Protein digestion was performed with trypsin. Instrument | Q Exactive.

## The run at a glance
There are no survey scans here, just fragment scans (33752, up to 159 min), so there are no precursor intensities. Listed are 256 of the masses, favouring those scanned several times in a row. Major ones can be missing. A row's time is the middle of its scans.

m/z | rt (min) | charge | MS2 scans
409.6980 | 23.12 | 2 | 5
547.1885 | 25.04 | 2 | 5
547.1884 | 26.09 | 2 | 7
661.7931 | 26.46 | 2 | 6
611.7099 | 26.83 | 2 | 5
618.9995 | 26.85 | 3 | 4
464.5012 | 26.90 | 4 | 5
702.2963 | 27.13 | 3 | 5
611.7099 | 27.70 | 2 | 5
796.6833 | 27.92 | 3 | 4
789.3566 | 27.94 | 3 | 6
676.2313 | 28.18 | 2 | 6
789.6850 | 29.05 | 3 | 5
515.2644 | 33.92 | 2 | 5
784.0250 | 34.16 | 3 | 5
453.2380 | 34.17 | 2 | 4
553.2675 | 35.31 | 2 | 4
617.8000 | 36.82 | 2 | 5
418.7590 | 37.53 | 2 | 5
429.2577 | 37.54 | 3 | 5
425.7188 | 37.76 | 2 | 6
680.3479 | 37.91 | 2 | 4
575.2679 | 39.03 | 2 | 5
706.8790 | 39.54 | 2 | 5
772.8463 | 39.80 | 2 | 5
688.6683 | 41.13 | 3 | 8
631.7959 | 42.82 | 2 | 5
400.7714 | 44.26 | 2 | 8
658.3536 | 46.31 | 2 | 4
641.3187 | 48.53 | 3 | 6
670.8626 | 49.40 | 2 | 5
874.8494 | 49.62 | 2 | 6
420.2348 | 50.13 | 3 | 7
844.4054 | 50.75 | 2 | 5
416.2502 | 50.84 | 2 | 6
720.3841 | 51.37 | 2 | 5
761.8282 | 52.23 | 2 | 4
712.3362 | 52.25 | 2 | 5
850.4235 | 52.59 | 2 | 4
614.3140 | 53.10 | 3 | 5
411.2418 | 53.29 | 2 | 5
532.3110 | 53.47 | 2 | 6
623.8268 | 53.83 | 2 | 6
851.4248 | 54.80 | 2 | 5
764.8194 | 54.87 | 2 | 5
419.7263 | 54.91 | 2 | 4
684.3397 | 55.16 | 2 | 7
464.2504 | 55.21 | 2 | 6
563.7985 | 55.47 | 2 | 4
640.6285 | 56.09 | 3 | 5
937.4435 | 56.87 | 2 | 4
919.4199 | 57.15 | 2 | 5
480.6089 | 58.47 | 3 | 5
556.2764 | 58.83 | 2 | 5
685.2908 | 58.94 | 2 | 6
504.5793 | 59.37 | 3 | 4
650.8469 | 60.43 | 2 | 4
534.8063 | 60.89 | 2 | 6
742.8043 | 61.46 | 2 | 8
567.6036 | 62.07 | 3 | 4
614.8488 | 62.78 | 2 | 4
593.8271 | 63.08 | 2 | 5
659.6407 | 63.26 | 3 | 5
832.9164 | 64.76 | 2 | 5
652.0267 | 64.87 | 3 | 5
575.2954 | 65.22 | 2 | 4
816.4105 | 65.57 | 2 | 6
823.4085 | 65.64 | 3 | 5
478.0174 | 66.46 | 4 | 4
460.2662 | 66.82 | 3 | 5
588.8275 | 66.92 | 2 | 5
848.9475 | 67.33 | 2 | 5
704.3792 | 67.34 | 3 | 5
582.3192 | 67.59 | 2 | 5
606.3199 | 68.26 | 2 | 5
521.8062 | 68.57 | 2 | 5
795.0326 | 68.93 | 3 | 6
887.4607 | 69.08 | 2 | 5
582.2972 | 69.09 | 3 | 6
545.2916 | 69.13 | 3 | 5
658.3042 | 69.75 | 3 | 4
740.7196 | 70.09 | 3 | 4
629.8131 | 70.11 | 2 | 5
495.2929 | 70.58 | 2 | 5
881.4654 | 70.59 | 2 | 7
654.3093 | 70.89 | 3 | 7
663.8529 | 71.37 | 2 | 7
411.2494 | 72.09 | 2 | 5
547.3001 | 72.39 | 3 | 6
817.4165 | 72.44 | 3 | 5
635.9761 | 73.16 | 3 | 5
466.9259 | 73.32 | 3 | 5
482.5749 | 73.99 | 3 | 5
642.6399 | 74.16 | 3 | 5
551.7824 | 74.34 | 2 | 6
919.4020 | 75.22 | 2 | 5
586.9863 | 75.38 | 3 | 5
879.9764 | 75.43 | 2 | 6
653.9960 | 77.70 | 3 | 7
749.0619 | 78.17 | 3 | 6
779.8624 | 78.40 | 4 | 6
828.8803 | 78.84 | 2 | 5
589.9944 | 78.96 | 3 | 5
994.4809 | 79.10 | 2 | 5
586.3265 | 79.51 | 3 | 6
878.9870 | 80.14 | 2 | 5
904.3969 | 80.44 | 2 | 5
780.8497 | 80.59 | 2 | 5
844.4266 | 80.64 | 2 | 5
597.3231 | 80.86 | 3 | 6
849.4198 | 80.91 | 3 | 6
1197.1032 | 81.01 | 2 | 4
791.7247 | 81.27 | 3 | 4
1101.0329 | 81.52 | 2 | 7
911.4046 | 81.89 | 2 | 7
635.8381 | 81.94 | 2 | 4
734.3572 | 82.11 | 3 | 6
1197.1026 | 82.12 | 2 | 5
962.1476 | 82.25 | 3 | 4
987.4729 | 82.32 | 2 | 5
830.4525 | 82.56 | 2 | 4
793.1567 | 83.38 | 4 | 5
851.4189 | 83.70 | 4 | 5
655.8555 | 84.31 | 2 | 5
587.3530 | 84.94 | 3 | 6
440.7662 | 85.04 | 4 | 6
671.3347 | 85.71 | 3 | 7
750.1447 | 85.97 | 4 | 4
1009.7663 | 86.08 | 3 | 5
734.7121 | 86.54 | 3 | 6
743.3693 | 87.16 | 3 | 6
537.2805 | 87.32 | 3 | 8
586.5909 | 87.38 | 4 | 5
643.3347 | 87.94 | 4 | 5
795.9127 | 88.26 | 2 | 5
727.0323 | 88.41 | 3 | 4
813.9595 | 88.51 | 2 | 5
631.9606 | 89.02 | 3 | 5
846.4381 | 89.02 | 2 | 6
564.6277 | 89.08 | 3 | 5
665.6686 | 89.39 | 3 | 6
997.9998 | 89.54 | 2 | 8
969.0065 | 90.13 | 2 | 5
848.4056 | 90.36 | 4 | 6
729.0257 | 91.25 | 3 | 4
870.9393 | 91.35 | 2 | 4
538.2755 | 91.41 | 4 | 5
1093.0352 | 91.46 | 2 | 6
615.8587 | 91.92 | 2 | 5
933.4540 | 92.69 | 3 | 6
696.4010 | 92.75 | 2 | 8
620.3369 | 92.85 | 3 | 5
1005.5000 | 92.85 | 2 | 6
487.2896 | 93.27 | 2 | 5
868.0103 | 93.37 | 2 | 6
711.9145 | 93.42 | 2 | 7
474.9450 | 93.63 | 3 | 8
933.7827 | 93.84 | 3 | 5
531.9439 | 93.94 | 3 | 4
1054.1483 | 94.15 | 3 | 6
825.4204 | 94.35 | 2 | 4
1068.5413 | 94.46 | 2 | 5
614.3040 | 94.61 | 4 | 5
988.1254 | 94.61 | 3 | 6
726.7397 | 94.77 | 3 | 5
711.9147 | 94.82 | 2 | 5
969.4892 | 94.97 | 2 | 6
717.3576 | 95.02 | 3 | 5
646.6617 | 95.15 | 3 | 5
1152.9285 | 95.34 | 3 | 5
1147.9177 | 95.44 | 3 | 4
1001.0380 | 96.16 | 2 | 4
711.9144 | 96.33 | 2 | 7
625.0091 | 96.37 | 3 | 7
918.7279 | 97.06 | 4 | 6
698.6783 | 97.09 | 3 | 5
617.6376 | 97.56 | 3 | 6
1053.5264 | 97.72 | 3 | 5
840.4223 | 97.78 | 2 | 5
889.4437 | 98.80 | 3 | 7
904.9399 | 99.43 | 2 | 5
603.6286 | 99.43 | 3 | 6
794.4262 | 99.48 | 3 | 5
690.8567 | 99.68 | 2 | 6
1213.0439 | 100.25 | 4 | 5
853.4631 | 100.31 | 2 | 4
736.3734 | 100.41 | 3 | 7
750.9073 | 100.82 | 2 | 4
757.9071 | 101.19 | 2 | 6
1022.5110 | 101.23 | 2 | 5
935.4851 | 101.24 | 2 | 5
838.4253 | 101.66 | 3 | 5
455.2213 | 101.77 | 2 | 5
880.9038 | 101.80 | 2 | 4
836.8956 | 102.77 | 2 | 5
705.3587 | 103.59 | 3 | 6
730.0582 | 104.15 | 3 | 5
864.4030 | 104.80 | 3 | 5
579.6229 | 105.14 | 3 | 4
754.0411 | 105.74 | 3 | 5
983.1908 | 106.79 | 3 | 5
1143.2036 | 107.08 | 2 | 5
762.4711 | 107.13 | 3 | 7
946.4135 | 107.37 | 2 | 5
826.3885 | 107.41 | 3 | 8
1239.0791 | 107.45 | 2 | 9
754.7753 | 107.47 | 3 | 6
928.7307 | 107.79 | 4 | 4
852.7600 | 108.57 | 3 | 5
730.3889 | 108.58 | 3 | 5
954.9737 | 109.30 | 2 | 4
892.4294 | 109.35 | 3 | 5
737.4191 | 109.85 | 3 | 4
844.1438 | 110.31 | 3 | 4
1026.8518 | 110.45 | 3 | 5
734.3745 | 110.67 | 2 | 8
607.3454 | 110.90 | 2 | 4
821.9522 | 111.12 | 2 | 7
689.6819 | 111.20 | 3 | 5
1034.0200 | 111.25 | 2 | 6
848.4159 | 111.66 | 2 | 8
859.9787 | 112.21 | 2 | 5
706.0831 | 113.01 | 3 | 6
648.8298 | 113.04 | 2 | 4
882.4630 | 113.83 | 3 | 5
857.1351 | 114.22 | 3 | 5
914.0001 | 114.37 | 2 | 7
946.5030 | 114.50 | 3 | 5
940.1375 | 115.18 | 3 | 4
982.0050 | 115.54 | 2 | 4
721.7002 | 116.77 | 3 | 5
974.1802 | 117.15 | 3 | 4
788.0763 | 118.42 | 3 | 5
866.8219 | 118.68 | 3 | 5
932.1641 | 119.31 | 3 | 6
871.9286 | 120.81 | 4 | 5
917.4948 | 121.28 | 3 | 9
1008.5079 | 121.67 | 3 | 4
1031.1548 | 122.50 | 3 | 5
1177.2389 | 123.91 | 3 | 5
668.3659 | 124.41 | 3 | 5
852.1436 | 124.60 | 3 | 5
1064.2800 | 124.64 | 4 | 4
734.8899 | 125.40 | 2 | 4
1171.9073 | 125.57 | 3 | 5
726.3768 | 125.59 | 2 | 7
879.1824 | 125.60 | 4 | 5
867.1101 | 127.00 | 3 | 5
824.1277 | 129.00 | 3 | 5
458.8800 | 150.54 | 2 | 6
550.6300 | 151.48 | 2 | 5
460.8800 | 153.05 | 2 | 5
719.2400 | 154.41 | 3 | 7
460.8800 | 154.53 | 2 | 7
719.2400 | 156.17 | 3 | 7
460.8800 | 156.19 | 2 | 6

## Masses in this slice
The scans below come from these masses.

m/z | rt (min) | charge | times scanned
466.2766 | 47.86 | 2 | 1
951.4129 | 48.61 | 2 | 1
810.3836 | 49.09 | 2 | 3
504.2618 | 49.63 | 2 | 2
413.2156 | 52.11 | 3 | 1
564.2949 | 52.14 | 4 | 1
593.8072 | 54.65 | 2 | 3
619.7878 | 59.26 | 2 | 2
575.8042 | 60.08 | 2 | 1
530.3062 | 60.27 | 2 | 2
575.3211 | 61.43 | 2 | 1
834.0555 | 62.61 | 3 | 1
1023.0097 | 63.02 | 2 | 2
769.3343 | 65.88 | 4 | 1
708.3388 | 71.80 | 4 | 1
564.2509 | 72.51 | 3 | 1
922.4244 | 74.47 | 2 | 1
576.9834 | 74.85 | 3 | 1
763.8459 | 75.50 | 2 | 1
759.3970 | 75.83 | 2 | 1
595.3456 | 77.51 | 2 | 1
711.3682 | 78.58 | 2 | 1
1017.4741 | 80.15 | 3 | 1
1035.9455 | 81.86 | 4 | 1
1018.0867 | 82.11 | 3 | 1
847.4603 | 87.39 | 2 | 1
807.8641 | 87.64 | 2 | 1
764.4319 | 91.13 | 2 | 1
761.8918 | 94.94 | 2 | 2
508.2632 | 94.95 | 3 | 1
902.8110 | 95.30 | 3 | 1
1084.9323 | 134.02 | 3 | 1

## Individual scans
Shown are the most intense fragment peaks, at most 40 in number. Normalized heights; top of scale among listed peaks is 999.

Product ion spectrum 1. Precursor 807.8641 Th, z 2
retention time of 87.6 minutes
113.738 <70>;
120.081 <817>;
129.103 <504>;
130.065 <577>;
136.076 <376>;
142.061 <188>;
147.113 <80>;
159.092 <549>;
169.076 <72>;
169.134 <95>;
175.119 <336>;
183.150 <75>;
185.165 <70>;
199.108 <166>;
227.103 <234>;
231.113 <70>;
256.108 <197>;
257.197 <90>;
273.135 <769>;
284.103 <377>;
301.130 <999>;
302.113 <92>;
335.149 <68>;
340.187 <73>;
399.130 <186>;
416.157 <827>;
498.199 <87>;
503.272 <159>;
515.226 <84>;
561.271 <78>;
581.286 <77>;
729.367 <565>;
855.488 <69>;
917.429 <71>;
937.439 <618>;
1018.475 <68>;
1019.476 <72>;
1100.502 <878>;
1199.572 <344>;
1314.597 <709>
Hits:
  NWDVYMPQFVC[+57.0215]R (99%)
Fragment matches: [(175.12, "y1"), (335.15, "y2"), (581.29, "y4"), (937.44, "y7"), (1100.50, "y8"), (1199.57, "y9"), (1314.60, "y10"), (301.13, "b2"), (416.16, "b3"), (515.23, "b4"), (284.10, "b2-NH3"), (399.13, "b3-NH3"), (498.20, "b4-NH3"), (273.14, "a2"), (302.11, "int. WD"), (120.08, "imm(F)"), (136.08, "imm(Y)"), (159.09, "imm(W)")]

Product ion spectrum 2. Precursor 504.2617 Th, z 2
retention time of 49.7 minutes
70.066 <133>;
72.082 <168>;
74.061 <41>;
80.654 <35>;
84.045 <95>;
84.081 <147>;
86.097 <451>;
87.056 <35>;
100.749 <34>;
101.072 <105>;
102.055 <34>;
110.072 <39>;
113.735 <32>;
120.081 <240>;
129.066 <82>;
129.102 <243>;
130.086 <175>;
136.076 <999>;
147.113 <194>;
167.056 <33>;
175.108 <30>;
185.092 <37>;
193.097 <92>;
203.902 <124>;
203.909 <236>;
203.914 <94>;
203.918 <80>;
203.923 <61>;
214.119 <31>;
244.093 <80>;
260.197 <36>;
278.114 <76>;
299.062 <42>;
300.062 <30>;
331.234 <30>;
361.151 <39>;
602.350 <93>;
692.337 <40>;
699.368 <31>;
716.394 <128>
Hits:
  AGYNVGDALK (99%)
Fragment matches: [(147.11, "y1"), (260.20, "y2"), (331.23, "y3"), (602.35, "y6"), (716.39, "y7"), (129.07, "b2"), (129.10, "y1-H2O"), (130.09, "y1-NH3"), (699.37, "y7-NH3"), (101.07, "a2"), (214.12, "int. NV"), (244.09, "int. GDA"), (278.11, "int. YN"), (72.08, "imm(V)"), (84.08, "imm(K-NH3)"), (86.10, "imm(L/I)"), (87.06, "imm(N)"), (136.08, "imm(Y)")]

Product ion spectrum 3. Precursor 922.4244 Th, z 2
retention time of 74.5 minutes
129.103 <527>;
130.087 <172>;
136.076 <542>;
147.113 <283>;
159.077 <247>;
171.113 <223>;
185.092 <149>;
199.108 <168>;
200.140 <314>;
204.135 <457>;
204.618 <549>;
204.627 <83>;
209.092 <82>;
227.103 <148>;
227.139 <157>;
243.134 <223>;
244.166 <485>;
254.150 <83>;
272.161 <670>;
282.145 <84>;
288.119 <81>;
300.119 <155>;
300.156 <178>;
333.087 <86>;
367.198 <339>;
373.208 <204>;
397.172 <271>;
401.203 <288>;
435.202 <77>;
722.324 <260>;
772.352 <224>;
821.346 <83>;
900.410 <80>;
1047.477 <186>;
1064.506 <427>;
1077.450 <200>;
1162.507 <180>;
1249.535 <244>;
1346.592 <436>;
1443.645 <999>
Hits:
  TGIEPPSDFQFEEYGK (99%)
Fragment matches: [(147.11, "y1"), (204.14, "y2"), (367.20, "y3"), (772.35, "y6"), (900.41, "y7"), (1047.48, "y8"), (1162.51, "y9"), (1249.54, "y10"), (1346.59, "y11"), (1443.65, "y12"), (722.32, "y12²⁺"), (159.08, "b2"), (272.16, "b3"), (401.20, "b4"), (129.10, "y1-H2O"), (130.09, "y1-NH3"), (254.15, "b3-H2O"), (244.17, "a3"), (373.21, "a4"), (171.11, "int. GI"), (185.09, "int. PS"), (199.11, "int. EP-CO"), (209.09, "int. EP-H2O"), (227.10, "int. EP"), (243.13, "int. IE"), (282.15, "int. PPS"), (300.12, "int. PSD"), (300.16, "int. GIE"), (397.17, "int. PPSD"), (136.08, "imm(Y)")]

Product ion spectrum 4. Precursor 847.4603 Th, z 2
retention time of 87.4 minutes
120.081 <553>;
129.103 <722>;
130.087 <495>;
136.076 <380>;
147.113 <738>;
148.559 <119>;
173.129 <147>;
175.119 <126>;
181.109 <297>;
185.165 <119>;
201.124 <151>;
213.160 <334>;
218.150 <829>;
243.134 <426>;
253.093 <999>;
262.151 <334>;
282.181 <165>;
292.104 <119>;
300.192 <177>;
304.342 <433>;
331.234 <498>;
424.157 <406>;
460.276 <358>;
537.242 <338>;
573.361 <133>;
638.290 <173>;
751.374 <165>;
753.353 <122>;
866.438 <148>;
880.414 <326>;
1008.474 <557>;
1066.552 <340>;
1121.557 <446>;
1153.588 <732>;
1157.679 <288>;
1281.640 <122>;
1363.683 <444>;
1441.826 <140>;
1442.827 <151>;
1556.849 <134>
Hits:
  HDGNLTLEQIIEIAK (99%)
Fragment matches: [(147.11, "y1"), (218.15, "y2"), (331.23, "y3"), (460.28, "y4"), (573.36, "y5"), (1157.68, "y10"), (1441.83, "y13"), (1556.85, "y14"), (253.09, "b2"), (424.16, "b4"), (537.24, "b5"), (638.29, "b6"), (751.37, "b7"), (880.41, "b8"), (1008.47, "b9"), (1121.56, "b10"), (1363.68, "b12"), (129.10, "y1-H2O"), (130.09, "y1-NH3"), (201.12, "y2-NH3"), (292.10, "b3-H2O"), (243.13, "int. LE"), (1442.83, "y13 iso1")]

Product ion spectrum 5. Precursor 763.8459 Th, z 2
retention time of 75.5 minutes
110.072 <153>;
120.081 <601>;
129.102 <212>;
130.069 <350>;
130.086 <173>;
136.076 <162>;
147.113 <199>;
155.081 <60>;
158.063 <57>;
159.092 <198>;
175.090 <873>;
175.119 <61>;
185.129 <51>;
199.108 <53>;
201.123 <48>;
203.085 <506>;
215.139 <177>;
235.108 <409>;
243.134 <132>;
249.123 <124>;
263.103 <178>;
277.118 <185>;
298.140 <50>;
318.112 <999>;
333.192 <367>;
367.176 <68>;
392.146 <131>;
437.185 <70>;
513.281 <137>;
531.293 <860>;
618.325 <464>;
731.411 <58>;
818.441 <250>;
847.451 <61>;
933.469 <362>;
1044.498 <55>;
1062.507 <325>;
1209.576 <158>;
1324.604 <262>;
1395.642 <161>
Hits:
  MADFEDSLSPTWK (99%)
Fragment matches: [(147.11, "y1"), (333.19, "y2"), (531.29, "y4"), (618.33, "y5"), (731.41, "y6"), (818.44, "y7"), (933.47, "y8"), (1062.51, "y9"), (1209.58, "y10"), (1324.60, "y11"), (1395.64, "y12"), (203.09, "b2"), (318.11, "b3"), (129.10, "y1-H2O"), (130.09, "y1-NH3"), (513.28, "y4-H2O"), (1044.50, "y9-H2O"), (175.09, "a2"), (199.11, "int. PT"), (201.12, "int. SL"), (235.11, "int. DF-CO"), (249.12, "int. FE-CO"), (263.10, "int. DF"), (277.12, "int. FE"), (392.15, "int. DFE"), (120.08, "imm(F)"), (159.09, "imm(W)")]

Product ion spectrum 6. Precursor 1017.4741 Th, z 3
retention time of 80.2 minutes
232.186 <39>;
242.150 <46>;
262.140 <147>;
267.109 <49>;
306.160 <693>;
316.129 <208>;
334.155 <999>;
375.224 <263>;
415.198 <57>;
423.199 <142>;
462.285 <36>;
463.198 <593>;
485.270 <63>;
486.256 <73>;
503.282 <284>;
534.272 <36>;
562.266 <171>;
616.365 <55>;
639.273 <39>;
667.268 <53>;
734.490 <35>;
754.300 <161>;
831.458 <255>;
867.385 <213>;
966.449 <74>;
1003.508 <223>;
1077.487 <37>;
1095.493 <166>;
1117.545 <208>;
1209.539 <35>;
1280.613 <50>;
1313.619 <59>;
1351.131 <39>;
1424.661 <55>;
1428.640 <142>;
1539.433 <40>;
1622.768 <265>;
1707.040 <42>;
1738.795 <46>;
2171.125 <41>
Hits:
  FWEVISDEHGIDPTGSYNGDSQIQLDK (99%)
Fragment matches: [(262.14, "y2"), (375.22, "y3"), (503.28, "y4"), (616.37, "y5"), (831.46, "y7"), (1003.51, "y9"), (1117.55, "y10"), (1280.61, "y11"), (1424.66, "y13"), (1622.77, "y15"), (334.16, "b2"), (463.20, "b3"), (562.27, "b4"), (1313.62, "b11"), (1428.64, "b12"), (485.27, "y4-H2O"), (486.26, "y4-NH3"), (306.16, "a2"), (534.27, "a4"), (242.15, "int. QI"), (267.11, "int. EH"), (316.13, "int. WE"), (415.20, "int. WEV"), (423.20, "int. HGID")]

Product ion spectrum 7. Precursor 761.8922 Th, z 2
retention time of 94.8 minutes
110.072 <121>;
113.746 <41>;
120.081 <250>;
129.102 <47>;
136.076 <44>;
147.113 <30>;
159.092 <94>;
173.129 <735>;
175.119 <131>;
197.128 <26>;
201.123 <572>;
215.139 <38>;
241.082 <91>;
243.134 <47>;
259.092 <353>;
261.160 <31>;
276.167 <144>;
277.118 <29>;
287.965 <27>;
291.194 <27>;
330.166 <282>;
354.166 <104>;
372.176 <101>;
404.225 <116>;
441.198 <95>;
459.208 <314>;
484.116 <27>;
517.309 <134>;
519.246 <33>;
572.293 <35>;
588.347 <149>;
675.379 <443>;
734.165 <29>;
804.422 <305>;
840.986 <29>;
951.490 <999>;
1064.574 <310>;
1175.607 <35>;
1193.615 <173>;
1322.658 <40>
Hits:
  SLEEIFESAIQTR (99%)
Fragment matches: [(175.12, "y1"), (276.17, "y2"), (404.23, "y3"), (517.31, "y4"), (588.35, "y5"), (675.38, "y6"), (804.42, "y7"), (951.49, "y8"), (1064.57, "y9"), (1193.62, "y10"), (1322.66, "y11"), (201.12, "b2"), (330.17, "b3"), (459.21, "b4"), (572.29, "b5"), (1175.61, "y10-H2O"), (441.20, "b4-H2O"), (173.13, "a2"), (215.14, "int. LE-CO"), (241.08, "int. EE-H2O"), (243.13, "int. LE"), (259.09, "int. EE"), (261.16, "int. IF"), (277.12, "int. FE"), (354.17, "int. LEE-H2O"), (372.18, "int. LEE"), (519.25, "int. EEIF"), (120.08, "imm(F)")]

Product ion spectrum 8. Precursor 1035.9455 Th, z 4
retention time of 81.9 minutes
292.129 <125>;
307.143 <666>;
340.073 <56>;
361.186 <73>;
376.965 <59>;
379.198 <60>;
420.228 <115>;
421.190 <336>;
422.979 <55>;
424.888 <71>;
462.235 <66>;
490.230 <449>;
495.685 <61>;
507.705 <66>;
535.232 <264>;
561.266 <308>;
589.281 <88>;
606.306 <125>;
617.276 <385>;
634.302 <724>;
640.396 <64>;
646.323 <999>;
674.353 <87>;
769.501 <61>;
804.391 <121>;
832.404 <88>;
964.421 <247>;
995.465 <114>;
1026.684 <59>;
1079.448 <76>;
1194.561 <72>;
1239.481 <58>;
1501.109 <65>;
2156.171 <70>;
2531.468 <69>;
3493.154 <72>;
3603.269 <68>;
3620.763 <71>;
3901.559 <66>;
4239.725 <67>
Hits:
  C[+57.0215]LFNVPTYQALNSYC[+57.0215]GNGIREEGEEC[+57.0215]DC[+57.0215]GTPEIC[+57.0215]K (90%)
Fragment matches: [(307.14, "y2"), (420.23, "y3"), (646.32, "y5"), (804.39, "y7"), (964.42, "y8"), (1079.45, "y9"), (1239.48, "y10"), (421.19, "b3"), (535.23, "b4"), (634.30, "b5"), (832.40, "b7"), (995.47, "b8"), (1194.56, "b10"), (1501.11, "y26-NH3²⁺"), (617.28, "b5-NH3"), (606.31, "a5"), (292.13, "int. YQ"), (361.19, "int. FNV"), (490.23, "int. PTYQ"), (561.27, "int. PTYQA"), (674.35, "int. PTYQAL")]

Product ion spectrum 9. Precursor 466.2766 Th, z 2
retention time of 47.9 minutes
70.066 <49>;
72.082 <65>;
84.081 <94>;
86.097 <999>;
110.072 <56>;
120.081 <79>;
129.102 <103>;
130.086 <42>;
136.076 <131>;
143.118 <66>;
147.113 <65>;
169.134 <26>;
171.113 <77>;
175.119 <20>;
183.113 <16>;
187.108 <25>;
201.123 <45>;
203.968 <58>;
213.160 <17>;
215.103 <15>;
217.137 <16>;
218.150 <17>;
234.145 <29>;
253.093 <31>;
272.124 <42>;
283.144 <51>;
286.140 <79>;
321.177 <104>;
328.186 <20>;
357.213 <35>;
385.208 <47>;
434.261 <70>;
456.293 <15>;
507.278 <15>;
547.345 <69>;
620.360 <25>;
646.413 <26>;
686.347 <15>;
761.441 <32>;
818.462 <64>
Hits:
  LGDVIISSK (99%)
Fragment matches: [(147.11, "y1"), (234.15, "y2"), (321.18, "y3"), (434.26, "y4"), (547.35, "y5"), (646.41, "y6"), (761.44, "y7"), (818.46, "y8"), (171.11, "b2"), (286.14, "b3"), (385.21, "b4"), (129.10, "y1-H2O"), (130.09, "y1-NH3"), (143.12, "a2"), (357.21, "a4"), (183.11, "int. IS-H2O"), (187.11, "int. DV-CO"), (201.12, "int. IS"), (213.16, "int. VI"), (215.10, "int. DV"), (272.12, "int. GDV"), (328.19, "int. DVI"), (72.08, "imm(V)"), (84.08, "imm(K-NH3)"), (86.10, "imm(L/I)")]

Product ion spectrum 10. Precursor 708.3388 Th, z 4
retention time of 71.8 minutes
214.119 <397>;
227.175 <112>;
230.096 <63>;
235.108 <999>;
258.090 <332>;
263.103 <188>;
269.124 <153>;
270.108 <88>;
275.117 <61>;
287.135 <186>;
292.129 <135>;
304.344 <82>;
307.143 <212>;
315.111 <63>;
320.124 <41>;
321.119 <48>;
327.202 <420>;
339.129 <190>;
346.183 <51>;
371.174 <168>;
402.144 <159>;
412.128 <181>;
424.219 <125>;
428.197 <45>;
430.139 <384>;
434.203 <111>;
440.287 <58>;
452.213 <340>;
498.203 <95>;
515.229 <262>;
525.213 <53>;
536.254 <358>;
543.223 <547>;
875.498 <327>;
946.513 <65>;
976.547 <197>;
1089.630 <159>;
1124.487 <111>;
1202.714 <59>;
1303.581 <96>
Hits:
  DFGPPEHVIELGHVVHSC[+57.0215]EGDLVC[+57.0215]K (50%)
Fragment matches: [(307.14, "y2"), (1303.58, "y11"), (263.10, "b2"), (320.12, "b3"), (525.21, "y9-H2O²⁺"), (235.11, "a2"), (292.13, "a3")]

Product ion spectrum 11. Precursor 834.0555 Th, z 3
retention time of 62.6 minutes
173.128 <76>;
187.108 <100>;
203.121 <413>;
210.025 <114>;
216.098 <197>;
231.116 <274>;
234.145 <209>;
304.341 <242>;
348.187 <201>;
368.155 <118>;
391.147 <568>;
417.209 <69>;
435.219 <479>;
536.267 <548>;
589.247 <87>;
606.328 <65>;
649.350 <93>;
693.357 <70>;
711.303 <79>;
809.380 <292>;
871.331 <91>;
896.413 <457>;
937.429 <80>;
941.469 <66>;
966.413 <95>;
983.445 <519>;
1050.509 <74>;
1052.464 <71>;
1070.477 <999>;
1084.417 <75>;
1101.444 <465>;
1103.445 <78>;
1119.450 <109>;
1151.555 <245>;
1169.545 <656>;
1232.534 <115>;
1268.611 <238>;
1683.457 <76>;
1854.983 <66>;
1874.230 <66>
Hits:
  MVC[+57.0215]PTGSGNGASLVVSSSC[+57.0215]LTSNSK (99%)
Fragment matches: [(234.15, "y2"), (348.19, "y3"), (435.22, "y4"), (536.27, "y5"), (649.35, "y6"), (809.38, "y7"), (896.41, "y8"), (983.45, "y9"), (1070.48, "y10"), (1169.55, "y11"), (1268.61, "y12"), (231.12, "b2"), (391.15, "b3"), (589.25, "b5"), (1119.45, "b12"), (1232.53, "b13"), (417.21, "y4-H2O"), (966.41, "y9-NH3"), (1052.46, "y10-H2O"), (1101.44, "b12-H2O"), (203.12, "a2"), (187.11, "int. VS"), (216.10, "int. GAS")]

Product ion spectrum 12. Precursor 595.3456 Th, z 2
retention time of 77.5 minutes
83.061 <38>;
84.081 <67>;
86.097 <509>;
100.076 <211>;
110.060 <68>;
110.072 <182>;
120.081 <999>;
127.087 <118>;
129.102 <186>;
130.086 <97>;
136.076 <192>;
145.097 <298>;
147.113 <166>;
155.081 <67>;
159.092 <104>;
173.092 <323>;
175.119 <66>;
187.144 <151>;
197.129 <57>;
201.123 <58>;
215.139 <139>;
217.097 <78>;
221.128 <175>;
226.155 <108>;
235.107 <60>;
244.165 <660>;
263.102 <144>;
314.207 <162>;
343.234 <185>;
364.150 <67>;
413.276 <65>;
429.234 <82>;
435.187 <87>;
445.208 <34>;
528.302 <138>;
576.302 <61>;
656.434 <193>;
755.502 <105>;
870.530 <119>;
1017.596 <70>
Hits:
  ATFDVTLVVPK (99%)
Fragment matches: [(147.11, "y1"), (244.17, "y2"), (343.23, "y3"), (656.43, "y6"), (755.50, "y7"), (870.53, "y8"), (1017.60, "y9"), (173.09, "b2"), (435.19, "b4"), (129.10, "y1-H2O"), (130.09, "y1-NH3"), (226.16, "y2-H2O"), (155.08, "b2-H2O"), (145.10, "a2"), (187.14, "int. TL-CO"), (197.13, "int. VP"), (201.12, "int. VT"), (215.14, "int. TL"), (235.11, "int. FD-CO"), (263.10, "int. FD"), (314.21, "int. VTL"), (364.15, "int. TFD"), (413.28, "int. VTLV"), (429.23, "int. DVTL"), (84.08, "imm(K-NH3)"), (86.10, "imm(L/I)"), (120.08, "imm(F)")]

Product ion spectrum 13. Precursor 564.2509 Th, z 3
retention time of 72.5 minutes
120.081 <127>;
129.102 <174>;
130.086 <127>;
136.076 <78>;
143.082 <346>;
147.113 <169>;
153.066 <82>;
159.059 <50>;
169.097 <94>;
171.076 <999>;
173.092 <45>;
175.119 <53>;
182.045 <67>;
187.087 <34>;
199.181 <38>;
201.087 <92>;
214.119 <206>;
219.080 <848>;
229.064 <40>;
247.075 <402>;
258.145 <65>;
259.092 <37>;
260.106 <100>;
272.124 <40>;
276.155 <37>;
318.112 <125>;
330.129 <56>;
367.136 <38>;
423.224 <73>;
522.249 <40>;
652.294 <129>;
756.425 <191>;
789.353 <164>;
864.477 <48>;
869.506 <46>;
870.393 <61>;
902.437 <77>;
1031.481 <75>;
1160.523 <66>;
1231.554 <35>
Hits: no confident match

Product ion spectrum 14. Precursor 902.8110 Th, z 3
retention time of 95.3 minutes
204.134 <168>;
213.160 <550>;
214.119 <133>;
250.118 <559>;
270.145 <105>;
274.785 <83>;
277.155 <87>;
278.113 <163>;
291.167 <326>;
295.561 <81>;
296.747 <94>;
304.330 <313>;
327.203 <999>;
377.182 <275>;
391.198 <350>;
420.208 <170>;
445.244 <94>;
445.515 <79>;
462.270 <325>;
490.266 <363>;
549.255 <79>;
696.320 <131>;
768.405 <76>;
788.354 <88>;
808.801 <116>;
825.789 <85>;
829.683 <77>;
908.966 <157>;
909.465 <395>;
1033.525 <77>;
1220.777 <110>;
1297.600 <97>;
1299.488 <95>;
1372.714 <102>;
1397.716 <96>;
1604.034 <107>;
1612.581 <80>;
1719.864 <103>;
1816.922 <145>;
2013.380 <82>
Hits:
  IVNYLSSLPPNERPFGLIFEESGK (90%)
Fragment matches: [(204.13, "y2"), (291.17, "y3"), (420.21, "y4"), (549.26, "y5"), (696.32, "y6"), (1719.86, "y15"), (1816.92, "y16"), (908.97, "y16²⁺"), (213.16, "b2"), (327.20, "b3"), (490.27, "b4"), (462.27, "a4"), (214.12, "int. VN"), (250.12, "int. NY-CO"), (277.16, "int. YL"), (278.11, "int. NY"), (377.18, "int. VNY"), (391.20, "int. NYL")]

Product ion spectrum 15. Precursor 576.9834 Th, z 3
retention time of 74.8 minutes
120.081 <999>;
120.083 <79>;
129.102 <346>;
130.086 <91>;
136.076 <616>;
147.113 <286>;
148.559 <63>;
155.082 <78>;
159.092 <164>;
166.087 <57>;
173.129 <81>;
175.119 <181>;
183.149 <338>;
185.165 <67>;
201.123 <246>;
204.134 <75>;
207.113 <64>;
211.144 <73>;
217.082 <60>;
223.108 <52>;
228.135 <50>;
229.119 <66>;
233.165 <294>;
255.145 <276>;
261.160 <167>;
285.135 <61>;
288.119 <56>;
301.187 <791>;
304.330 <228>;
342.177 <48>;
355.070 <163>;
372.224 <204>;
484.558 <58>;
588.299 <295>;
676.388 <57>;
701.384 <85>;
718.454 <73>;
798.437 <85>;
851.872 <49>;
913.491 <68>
Hits:
  LFVFHSSLPISEAPGK (99%)
Fragment matches: [(147.11, "y1"), (204.13, "y2"), (301.19, "y3"), (372.22, "y4"), (588.30, "y6"), (701.38, "y7"), (798.44, "y8"), (261.16, "b2"), (129.10, "y1-H2O"), (130.09, "y1-NH3"), (913.49, "b8-H2O"), (233.17, "a2"), (155.08, "int. PG"), (173.13, "int. SL-CO"), (183.15, "int. LP-CO"), (201.12, "int. SL"), (211.14, "int. LP"), (217.08, "int. SE"), (285.14, "int. FH"), (288.12, "int. SEA"), (120.08, "imm(F)")]

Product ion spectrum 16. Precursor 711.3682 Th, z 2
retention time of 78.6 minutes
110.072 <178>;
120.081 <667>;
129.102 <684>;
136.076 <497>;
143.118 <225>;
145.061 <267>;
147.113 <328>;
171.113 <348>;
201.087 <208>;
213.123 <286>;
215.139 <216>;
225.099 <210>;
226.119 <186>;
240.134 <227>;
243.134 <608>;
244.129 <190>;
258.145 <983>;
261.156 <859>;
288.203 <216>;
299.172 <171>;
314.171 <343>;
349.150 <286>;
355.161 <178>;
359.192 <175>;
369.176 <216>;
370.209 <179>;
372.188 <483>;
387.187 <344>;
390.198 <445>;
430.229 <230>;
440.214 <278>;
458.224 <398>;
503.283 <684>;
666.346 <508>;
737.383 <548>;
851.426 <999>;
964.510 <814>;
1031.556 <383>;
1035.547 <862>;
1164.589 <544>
Hits:
  SGLEALNAYLENK (99%)
Fragment matches: [(147.11, "y1"), (261.16, "y2"), (390.20, "y3"), (503.28, "y4"), (666.35, "y5"), (737.38, "y6"), (851.43, "y7"), (964.51, "y8"), (1035.55, "y9"), (1164.59, "y10"), (145.06, "b2"), (258.15, "b3"), (387.19, "b4"), (458.22, "b5"), (129.10, "y1-H2O"), (244.13, "y2-NH3"), (372.19, "y3-H2O"), (240.13, "b3-H2O"), (369.18, "b4-H2O"), (440.21, "b5-H2O"), (359.19, "a4"), (430.23, "a5"), (143.12, "int. GL-CO"), (171.11, "int. GL"), (201.09, "int. EA"), (215.14, "int. LE-CO"), (243.13, "int. LE"), (299.17, "int. ALN"), (314.17, "int. LEA"), (349.15, "int. NAY"), (370.21, "int. ALNA"), (136.08, "imm(Y)")]

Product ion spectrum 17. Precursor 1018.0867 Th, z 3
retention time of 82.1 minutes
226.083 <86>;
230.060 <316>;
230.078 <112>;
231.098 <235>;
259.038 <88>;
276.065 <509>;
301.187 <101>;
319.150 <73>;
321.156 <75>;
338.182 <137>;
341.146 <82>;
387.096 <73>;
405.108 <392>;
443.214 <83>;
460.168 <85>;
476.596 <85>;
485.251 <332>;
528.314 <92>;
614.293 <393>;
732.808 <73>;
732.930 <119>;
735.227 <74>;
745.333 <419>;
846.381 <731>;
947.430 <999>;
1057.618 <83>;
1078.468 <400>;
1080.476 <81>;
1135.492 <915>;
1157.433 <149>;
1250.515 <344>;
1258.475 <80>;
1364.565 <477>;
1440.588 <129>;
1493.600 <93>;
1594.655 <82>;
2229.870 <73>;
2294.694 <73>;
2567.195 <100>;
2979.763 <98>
Hits:
  C[+57.0215]DESQDWHVTSLTENDGMTTMEFYR (99%)
Fragment matches: [(338.18, "y2"), (485.25, "y3"), (614.29, "y4"), (745.33, "y5"), (846.38, "y6"), (947.43, "y7"), (1078.47, "y8"), (1135.49, "y9"), (1250.52, "y10"), (1364.57, "y11"), (1493.60, "y12"), (1594.66, "y13"), (276.07, "b2"), (405.11, "b3"), (735.23, "b6"), (1157.43, "b9"), (1258.48, "b10"), (321.16, "y2-NH3"), (387.10, "b3-H2O"), (1440.59, "b12-H2O"), (230.08, "int. ND"), (231.10, "int. TE"), (460.17, "int. DESQ")]

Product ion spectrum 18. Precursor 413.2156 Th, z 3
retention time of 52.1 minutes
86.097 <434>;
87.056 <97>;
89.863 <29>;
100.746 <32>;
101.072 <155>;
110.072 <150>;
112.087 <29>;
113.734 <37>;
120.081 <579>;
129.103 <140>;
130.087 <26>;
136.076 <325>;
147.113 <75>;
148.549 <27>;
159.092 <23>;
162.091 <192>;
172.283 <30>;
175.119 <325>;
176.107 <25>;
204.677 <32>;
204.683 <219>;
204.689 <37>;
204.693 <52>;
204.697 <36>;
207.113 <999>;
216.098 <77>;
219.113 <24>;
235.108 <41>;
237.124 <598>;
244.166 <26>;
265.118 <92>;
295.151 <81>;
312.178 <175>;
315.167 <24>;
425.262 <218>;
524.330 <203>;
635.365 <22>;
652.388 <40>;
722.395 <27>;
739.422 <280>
Hits:
  SFTYSQVIHR (99%)
Fragment matches: [(175.12, "y1"), (312.18, "y2"), (425.26, "y3"), (524.33, "y4"), (652.39, "y5"), (739.42, "y6"), (235.11, "b2"), (295.15, "y2-NH3"), (635.37, "y5-NH3"), (722.40, "y6-NH3"), (207.11, "a2"), (216.10, "int. SQ"), (237.12, "int. TY-CO"), (265.12, "int. TY"), (315.17, "int. SQV"), (86.10, "imm(L/I)"), (101.07, "imm(Q)"), (110.07, "imm(H)"), (112.09, "imm(R-NH3)"), (120.08, "imm(F)"), (136.08, "imm(Y)")]

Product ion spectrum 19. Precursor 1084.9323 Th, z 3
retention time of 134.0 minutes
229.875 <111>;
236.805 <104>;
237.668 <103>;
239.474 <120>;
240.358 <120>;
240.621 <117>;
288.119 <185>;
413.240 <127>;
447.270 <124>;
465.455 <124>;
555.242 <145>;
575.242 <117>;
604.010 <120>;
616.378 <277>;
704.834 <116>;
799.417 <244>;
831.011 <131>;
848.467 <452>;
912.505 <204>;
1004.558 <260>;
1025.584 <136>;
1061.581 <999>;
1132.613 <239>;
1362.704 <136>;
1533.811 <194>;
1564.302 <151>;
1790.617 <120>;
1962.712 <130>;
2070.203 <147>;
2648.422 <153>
Hits:
  SEAVADLLLLDVAPLSLGIETAGGVMTSLIQR (90%)
Fragment matches: [(616.38, "y5"), (848.47, "y7"), (1004.56, "y9"), (1061.58, "y10"), (1132.61, "y11"), (1362.70, "y13"), (288.12, "b3"), (799.42, "b8"), (912.51, "b9"), (1025.58, "b10"), (555.24, "b6-H2O"), (413.24, "int. ADLL")]

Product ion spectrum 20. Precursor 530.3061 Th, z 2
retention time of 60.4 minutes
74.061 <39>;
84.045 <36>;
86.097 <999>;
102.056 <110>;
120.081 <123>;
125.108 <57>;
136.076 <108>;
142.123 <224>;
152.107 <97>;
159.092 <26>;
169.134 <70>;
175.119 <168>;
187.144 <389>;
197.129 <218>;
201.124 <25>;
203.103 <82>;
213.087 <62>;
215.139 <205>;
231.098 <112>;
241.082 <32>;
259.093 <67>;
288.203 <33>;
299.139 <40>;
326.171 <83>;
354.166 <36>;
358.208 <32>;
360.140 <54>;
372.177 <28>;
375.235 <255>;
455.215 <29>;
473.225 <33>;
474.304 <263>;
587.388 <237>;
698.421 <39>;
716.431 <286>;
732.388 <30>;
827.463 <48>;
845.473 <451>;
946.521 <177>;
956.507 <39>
Hits:
  LTEELVSIR (99%)
Fragment matches: [(175.12, "y1"), (288.20, "y2"), (375.24, "y3"), (474.30, "y4"), (587.39, "y5"), (716.43, "y6"), (845.47, "y7"), (946.52, "y8"), (215.14, "b2"), (473.23, "b4"), (358.21, "y3-NH3"), (698.42, "y6-H2O"), (827.46, "y7-H2O"), (197.13, "b2-H2O"), (326.17, "b3-H2O"), (455.22, "b4-H2O"), (187.14, "a2"), (201.12, "int. SI"), (203.10, "int. TE-CO"), (213.09, "int. TE-H2O"), (231.10, "int. TE"), (241.08, "int. EE-H2O"), (259.09, "int. EE"), (354.17, "int. EEL-H2O"), (360.14, "int. TEE"), (372.18, "int. EEL"), (74.06, "imm(T)"), (84.05, "imm(E-H2O)"), (86.10, "imm(L/I)"), (102.06, "imm(E)")]

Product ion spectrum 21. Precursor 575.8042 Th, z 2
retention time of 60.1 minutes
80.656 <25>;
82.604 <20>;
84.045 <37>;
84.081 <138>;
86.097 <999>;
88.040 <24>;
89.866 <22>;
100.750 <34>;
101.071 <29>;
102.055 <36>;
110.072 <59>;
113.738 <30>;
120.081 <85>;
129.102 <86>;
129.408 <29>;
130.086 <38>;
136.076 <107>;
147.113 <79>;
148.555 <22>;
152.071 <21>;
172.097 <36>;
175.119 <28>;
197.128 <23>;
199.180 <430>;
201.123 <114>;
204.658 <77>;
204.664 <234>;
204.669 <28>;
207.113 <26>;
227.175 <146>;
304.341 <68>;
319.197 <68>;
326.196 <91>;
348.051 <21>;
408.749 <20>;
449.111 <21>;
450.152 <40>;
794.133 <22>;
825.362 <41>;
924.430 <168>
Hits:
  IIVDEFDATK (90%)
Fragment matches: [(147.11, "y1"), (319.20, "y3"), (825.36, "y7"), (924.43, "y8"), (227.18, "b2"), (129.10, "y1-H2O"), (130.09, "y1-NH3"), (199.18, "a2"), (84.05, "imm(E-H2O)"), (84.08, "imm(K-NH3)"), (86.10, "imm(L/I)"), (88.04, "imm(D)"), (102.06, "imm(E)"), (120.08, "imm(F)")]

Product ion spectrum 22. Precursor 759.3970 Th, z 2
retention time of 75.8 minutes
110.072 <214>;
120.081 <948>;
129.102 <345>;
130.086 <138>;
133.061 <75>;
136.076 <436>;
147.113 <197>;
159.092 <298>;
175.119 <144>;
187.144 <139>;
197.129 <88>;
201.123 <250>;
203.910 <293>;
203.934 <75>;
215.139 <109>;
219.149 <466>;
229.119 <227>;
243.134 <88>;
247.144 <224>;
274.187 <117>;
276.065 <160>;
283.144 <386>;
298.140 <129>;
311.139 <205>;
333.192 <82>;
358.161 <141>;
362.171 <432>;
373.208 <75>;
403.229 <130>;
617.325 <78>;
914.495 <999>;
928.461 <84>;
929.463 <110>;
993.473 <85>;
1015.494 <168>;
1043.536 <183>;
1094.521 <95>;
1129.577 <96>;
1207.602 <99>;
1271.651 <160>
Hits:
  FVDLEPTVVDEVR (99%)
Fragment matches: [(175.12, "y1"), (274.19, "y2"), (403.23, "y3"), (617.33, "y5"), (914.50, "y8"), (1043.54, "y9"), (1271.65, "y11"), (247.14, "b2"), (362.17, "b3"), (219.15, "a2"), (201.12, "int. TV"), (215.14, "int. LE-CO"), (229.12, "int. DL"), (243.13, "int. LE"), (358.16, "int. DLE"), (120.08, "imm(F)")]

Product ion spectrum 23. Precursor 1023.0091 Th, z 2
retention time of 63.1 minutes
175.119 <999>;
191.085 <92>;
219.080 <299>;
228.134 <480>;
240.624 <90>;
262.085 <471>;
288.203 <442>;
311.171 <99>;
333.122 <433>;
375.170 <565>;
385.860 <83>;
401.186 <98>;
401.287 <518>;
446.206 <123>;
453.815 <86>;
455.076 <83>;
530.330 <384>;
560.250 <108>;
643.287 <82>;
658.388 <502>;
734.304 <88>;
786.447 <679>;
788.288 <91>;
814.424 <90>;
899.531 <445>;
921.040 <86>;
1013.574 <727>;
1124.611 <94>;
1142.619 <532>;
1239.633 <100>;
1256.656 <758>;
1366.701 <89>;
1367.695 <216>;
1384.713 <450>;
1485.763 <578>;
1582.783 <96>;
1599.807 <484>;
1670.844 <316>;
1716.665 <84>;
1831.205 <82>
Hits:
  LNM[+15.9949]ANTQNENLQQELLR (99%)
Fragment matches: [(175.12, "y1"), (288.20, "y2"), (401.29, "y3"), (530.33, "y4"), (658.39, "y5"), (786.45, "y6"), (899.53, "y7"), (1013.57, "y8"), (1142.62, "y9"), (1256.66, "y10"), (1384.71, "y11"), (1485.76, "y12"), (1599.81, "y13"), (1670.84, "y14"), (228.13, "b2"), (375.17, "b3"), (446.21, "b4"), (560.25, "b5"), (1124.61, "y9-H2O"), (1239.63, "y10-NH3"), (1366.70, "y11-H2O"), (1367.70, "y11-NH3"), (1582.78, "y13-NH3"), (311.17, "b3-CH4SO"), (643.29, "b6-H2O"), (191.09, "int. M[+15.9949]A-CO"), (219.08, "int. M[+15.9949]A"), (262.09, "int. NM[+15.9949]"), (333.12, "int. NM[+15.9949]A")]

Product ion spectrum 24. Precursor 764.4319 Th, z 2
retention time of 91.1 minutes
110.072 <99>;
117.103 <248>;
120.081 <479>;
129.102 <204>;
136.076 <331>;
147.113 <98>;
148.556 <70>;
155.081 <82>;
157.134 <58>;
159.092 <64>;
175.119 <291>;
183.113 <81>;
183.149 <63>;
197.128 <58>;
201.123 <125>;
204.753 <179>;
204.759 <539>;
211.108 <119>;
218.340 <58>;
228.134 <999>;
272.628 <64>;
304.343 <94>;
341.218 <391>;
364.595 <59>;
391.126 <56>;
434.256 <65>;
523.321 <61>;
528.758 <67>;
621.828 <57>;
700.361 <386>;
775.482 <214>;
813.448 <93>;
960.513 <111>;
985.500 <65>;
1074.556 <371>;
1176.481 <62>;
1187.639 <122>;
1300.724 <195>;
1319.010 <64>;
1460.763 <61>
Hits:
  VQLINFLPVEAER (99%)
Fragment matches: [(175.12, "y1"), (700.36, "y6"), (813.45, "y7"), (960.51, "y8"), (1074.56, "y9"), (1187.64, "y10"), (1300.72, "y11"), (228.13, "b2"), (341.22, "b3"), (211.11, "b2-NH3"), (197.13, "int. PV"), (120.08, "imm(F)")]

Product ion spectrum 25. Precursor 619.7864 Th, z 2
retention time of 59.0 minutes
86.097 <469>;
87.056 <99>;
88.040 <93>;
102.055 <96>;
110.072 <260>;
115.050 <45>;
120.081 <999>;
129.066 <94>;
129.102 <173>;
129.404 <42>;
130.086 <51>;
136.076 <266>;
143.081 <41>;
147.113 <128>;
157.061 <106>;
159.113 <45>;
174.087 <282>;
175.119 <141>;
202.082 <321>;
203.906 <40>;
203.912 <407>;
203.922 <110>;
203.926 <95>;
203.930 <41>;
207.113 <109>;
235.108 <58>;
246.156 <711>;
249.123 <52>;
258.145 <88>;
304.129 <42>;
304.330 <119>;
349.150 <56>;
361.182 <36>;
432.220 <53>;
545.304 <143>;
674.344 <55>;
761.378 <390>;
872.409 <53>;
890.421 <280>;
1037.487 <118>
Hits:
  NSFESELADAR (99%)
Fragment matches: [(175.12, "y1"), (246.16, "y2"), (361.18, "y3"), (432.22, "y4"), (545.30, "y5"), (674.34, "y6"), (761.38, "y7"), (890.42, "y8"), (1037.49, "y9"), (202.08, "b2"), (349.15, "b3"), (872.41, "y8-H2O"), (87.06, "a1"), (174.09, "a2"), (207.11, "int. SF-CO"), (235.11, "int. SF"), (86.10, "imm(L/I)"), (88.04, "imm(D)"), (102.06, "imm(E)"), (120.08, "imm(F)")]

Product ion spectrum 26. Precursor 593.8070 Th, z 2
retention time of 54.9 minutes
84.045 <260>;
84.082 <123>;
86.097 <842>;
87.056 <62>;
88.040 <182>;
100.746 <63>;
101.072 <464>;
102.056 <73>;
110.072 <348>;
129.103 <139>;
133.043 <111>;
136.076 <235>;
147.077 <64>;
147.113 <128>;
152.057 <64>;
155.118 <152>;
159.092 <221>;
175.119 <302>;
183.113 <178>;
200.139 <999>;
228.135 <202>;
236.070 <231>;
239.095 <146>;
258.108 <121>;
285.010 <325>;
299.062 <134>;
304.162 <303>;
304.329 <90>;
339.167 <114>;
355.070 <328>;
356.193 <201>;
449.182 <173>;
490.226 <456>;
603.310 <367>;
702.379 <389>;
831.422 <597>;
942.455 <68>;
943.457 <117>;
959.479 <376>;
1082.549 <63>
Hits:
  NLQEVIGEER (99%)
Fragment matches: [(175.12, "y1"), (304.16, "y2"), (490.23, "y4"), (603.31, "y5"), (702.38, "y6"), (831.42, "y7"), (959.48, "y8"), (228.14, "b2"), (356.19, "b3"), (942.46, "y8-NH3"), (339.17, "b3-NH3"), (87.06, "a1"), (200.14, "a2"), (258.11, "int. QE"), (84.05, "imm(E-H2O)"), (86.10, "imm(L/I)"), (101.07, "imm(Q)"), (102.06, "imm(E)")]

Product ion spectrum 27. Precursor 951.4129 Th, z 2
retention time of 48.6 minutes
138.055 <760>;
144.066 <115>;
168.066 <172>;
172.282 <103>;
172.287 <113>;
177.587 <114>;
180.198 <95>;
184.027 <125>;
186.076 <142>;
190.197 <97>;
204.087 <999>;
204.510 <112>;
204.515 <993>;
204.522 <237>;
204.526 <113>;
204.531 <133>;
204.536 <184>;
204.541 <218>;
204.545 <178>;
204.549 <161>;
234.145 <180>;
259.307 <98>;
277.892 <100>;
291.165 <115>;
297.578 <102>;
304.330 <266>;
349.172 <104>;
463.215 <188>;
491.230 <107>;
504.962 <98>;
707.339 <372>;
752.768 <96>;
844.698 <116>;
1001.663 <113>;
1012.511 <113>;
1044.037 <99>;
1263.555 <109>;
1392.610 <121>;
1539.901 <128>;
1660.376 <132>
Hits:
  TSSFSEGNQQELMNDSK (90%)
Fragment matches: [(234.15, "y2"), (349.17, "y3"), (463.22, "y4"), (707.34, "y6"), (1263.56, "y11"), (1392.61, "y12")]

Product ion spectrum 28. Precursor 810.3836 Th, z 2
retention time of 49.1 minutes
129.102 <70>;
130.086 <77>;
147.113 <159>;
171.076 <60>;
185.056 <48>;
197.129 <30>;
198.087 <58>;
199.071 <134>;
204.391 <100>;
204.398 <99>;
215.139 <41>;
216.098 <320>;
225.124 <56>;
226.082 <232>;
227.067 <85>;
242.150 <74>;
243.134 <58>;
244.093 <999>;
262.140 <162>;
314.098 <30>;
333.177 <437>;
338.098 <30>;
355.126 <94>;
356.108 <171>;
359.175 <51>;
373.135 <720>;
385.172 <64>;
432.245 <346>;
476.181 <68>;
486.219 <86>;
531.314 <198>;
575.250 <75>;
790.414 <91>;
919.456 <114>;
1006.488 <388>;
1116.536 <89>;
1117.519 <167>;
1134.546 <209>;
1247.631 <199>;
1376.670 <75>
Hits:
  NEELQSEC[+57.0215]VVVADK (99%)
Fragment matches: [(147.11, "y1"), (262.14, "y2"), (333.18, "y3"), (432.25, "y4"), (531.31, "y5"), (790.41, "y7"), (919.46, "y8"), (1006.49, "y9"), (1134.55, "y10"), (1247.63, "y11"), (1376.67, "y12"), (244.09, "b2"), (373.14, "b3"), (486.22, "b4"), (129.10, "y1-H2O"), (130.09, "y1-NH3"), (1116.54, "y10-H2O"), (1117.52, "y10-NH3"), (226.08, "b2-H2O"), (227.07, "b2-NH3"), (355.13, "b3-H2O"), (356.11, "b3-NH3"), (216.10, "a2"), (215.14, "int. EL-CO"), (225.12, "int. EL-H2O"), (242.15, "int. LQ"), (243.13, "int. EL"), (359.18, "int. C[+57.0215]VV"), (476.18, "int. SEC[+57.0215]V")]

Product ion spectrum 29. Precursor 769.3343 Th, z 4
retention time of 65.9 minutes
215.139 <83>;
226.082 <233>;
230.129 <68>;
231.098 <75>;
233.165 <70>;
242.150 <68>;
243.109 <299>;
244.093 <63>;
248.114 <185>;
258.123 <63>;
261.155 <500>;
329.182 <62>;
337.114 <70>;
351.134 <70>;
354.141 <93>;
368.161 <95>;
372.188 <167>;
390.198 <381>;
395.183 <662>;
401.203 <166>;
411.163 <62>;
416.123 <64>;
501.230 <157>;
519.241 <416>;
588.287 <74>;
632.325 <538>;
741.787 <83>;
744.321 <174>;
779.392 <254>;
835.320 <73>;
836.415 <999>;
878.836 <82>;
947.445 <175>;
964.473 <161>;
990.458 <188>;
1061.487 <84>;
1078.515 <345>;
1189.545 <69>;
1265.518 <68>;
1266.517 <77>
Hits:
  AWHPDHFVC[+57.0215]DGC[+57.0215]GESLQNQGFIEEGGK (99%)
Fragment matches: [(261.16, "y3"), (390.20, "y4"), (519.24, "y5"), (632.33, "y6"), (779.39, "y7"), (836.42, "y8"), (964.47, "y9"), (1078.52, "y10"), (258.12, "b2"), (395.18, "b3"), (744.32, "b6"), (990.46, "b8"), (1265.52, "b10"), (741.79, "b12²⁺"), (372.19, "y4-H2O"), (501.23, "y5-H2O"), (947.45, "y9-NH3"), (1061.49, "y10-NH3"), (1189.55, "y11-NH3"), (230.13, "a2"), (226.08, "int. EGG-H2O"), (242.15, "int. LQ"), (243.11, "int. QN"), (244.09, "int. EGG"), (329.18, "int. SLQ"), (1266.52, "b10 iso1")]

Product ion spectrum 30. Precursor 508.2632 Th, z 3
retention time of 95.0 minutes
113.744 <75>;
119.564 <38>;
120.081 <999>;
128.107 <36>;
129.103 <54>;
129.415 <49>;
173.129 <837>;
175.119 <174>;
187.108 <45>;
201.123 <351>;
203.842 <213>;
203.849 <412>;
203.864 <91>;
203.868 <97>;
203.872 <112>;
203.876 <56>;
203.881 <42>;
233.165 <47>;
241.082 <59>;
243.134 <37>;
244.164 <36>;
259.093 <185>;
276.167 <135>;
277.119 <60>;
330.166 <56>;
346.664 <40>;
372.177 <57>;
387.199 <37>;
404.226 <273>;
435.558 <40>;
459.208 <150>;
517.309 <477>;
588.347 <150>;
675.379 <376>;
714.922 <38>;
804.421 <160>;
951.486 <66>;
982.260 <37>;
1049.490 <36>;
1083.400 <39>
Same neutral mass as scan 7, in a different charge state and at about the same time. Recurring here: that scan's y1, y2, y3, y4, y5, y6, y7 and y8.
Hits:
  SLEEIFESAIQTR (99%)
Fragment matches: [(175.12, "y1"), (276.17, "y2"), (404.23, "y3"), (517.31, "y4"), (588.35, "y5"), (675.38, "y6"), (804.42, "y7"), (951.49, "y8"), (201.12, "b2"), (330.17, "b3"), (459.21, "b4"), (387.20, "y3-NH3"), (173.13, "a2"), (241.08, "int. EE-H2O"), (243.13, "int. LE"), (259.09, "int. EE"), (277.12, "int. FE"), (372.18, "int. LEE"), (120.08, "imm(F)")]

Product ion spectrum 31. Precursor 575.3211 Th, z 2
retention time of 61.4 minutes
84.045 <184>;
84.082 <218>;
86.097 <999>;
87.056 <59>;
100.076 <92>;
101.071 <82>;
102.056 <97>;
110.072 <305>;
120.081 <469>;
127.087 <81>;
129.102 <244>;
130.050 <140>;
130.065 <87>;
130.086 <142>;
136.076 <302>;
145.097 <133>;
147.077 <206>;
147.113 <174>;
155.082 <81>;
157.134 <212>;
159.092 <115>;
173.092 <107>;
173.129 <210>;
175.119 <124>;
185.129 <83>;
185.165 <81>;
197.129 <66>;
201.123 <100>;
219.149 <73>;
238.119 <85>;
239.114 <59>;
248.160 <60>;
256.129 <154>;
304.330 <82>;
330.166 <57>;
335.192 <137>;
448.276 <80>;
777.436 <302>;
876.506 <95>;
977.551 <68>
Hits:
  ATTVSEILSTK (99%)
Fragment matches: [(147.11, "y1"), (248.16, "y2"), (335.19, "y3"), (448.28, "y4"), (777.44, "y7"), (876.51, "y8"), (977.55, "y9"), (173.09, "b2"), (129.10, "y1-H2O"), (130.09, "y1-NH3"), (155.08, "b2-H2O"), (256.13, "b3-H2O"), (145.10, "a2"), (330.17, "int. SEI"), (84.05, "imm(E-H2O)"), (84.08, "imm(K-NH3)"), (86.10, "imm(L/I)"), (102.06, "imm(E)")]

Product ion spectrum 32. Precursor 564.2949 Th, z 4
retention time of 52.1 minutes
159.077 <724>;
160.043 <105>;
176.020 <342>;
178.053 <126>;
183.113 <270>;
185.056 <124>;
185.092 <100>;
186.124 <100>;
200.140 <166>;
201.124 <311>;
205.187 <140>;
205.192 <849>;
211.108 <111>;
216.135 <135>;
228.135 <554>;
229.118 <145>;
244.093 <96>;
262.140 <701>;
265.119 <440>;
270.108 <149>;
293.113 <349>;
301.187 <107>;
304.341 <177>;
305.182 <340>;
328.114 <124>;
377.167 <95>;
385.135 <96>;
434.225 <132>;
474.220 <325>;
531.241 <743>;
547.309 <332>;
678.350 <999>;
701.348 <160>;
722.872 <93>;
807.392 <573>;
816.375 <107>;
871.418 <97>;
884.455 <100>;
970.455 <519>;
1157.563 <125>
Hits:
  VQVKPSGDASKVEIDGLGPDDK (90%)
Fragment matches: [(262.14, "y2"), (377.17, "y3"), (474.22, "y4"), (531.24, "y5"), (701.35, "y7"), (816.38, "y8"), (1157.56, "y11"), (228.14, "b2"), (211.11, "b2-NH3"), (200.14, "a2"), (244.09, "int. GDA"), (270.11, "int. GPD"), (328.11, "int. PDD"), (385.14, "int. GPDD")]

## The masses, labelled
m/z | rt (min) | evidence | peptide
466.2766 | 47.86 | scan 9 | LGDVIISSK
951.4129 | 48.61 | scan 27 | TSSFSEGNQQELMNDSK
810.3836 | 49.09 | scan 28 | NEELQSEC[+57.0215]VVVADK
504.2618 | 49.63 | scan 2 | AGYNVGDALK
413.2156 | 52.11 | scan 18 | SFTYSQVIHR
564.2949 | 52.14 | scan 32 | VQVKPSGDASKVEIDGLGPDDK
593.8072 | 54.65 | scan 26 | NLQEVIGEER
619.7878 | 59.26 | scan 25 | NSFESELADAR
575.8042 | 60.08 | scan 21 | IIVDEFDATK
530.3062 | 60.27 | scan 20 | LTEELVSIR
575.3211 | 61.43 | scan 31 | ATTVSEILSTK
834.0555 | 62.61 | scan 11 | MVC[+57.0215]PTGSGNGASLVVSSSC[+57.0215]LTSNSK
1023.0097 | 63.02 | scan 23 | LNM[+15.9949]ANTQNENLQQELLR
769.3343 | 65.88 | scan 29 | AWHPDHFVC[+57.0215]DGC[+57.0215]GESLQNQGFIEEGGK
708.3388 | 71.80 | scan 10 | DFGPPEHVIELGHVVHSC[+57.0215]EGDLVC[+57.0215]K (uncertain)
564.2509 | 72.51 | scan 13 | unlabelled
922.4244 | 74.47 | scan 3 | TGIEPPSDFQFEEYGK
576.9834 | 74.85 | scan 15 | LFVFHSSLPISEAPGK
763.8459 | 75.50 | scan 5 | MADFEDSLSPTWK
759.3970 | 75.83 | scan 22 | FVDLEPTVVDEVR
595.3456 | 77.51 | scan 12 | ATFDVTLVVPK
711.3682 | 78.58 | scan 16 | SGLEALNAYLENK
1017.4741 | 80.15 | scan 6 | FWEVISDEHGIDPTGSYNGDSQIQLDK
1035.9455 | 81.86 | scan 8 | C[+57.0215]LFNVPTYQALNSYC[+57.0215]GNGIREEGEEC[+57.0215]DC[+57.0215]GTPEIC[+57.0215]K
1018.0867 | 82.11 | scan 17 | C[+57.0215]DESQDWHVTSLTENDGMTTMEFYR
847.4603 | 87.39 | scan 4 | HDGNLTLEQIIEIAK
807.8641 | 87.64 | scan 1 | NWDVYMPQFVC[+57.0215]R
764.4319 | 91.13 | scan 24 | VQLINFLPVEAER
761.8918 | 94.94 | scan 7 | SLEEIFESAIQTR
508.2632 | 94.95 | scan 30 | SLEEIFESAIQTR
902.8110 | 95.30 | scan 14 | IVNYLSSLPPNERPFGLIFEESGK
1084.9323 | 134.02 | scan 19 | SEAVADLLLLDVAPLSLGIETAGGVMTSLIQR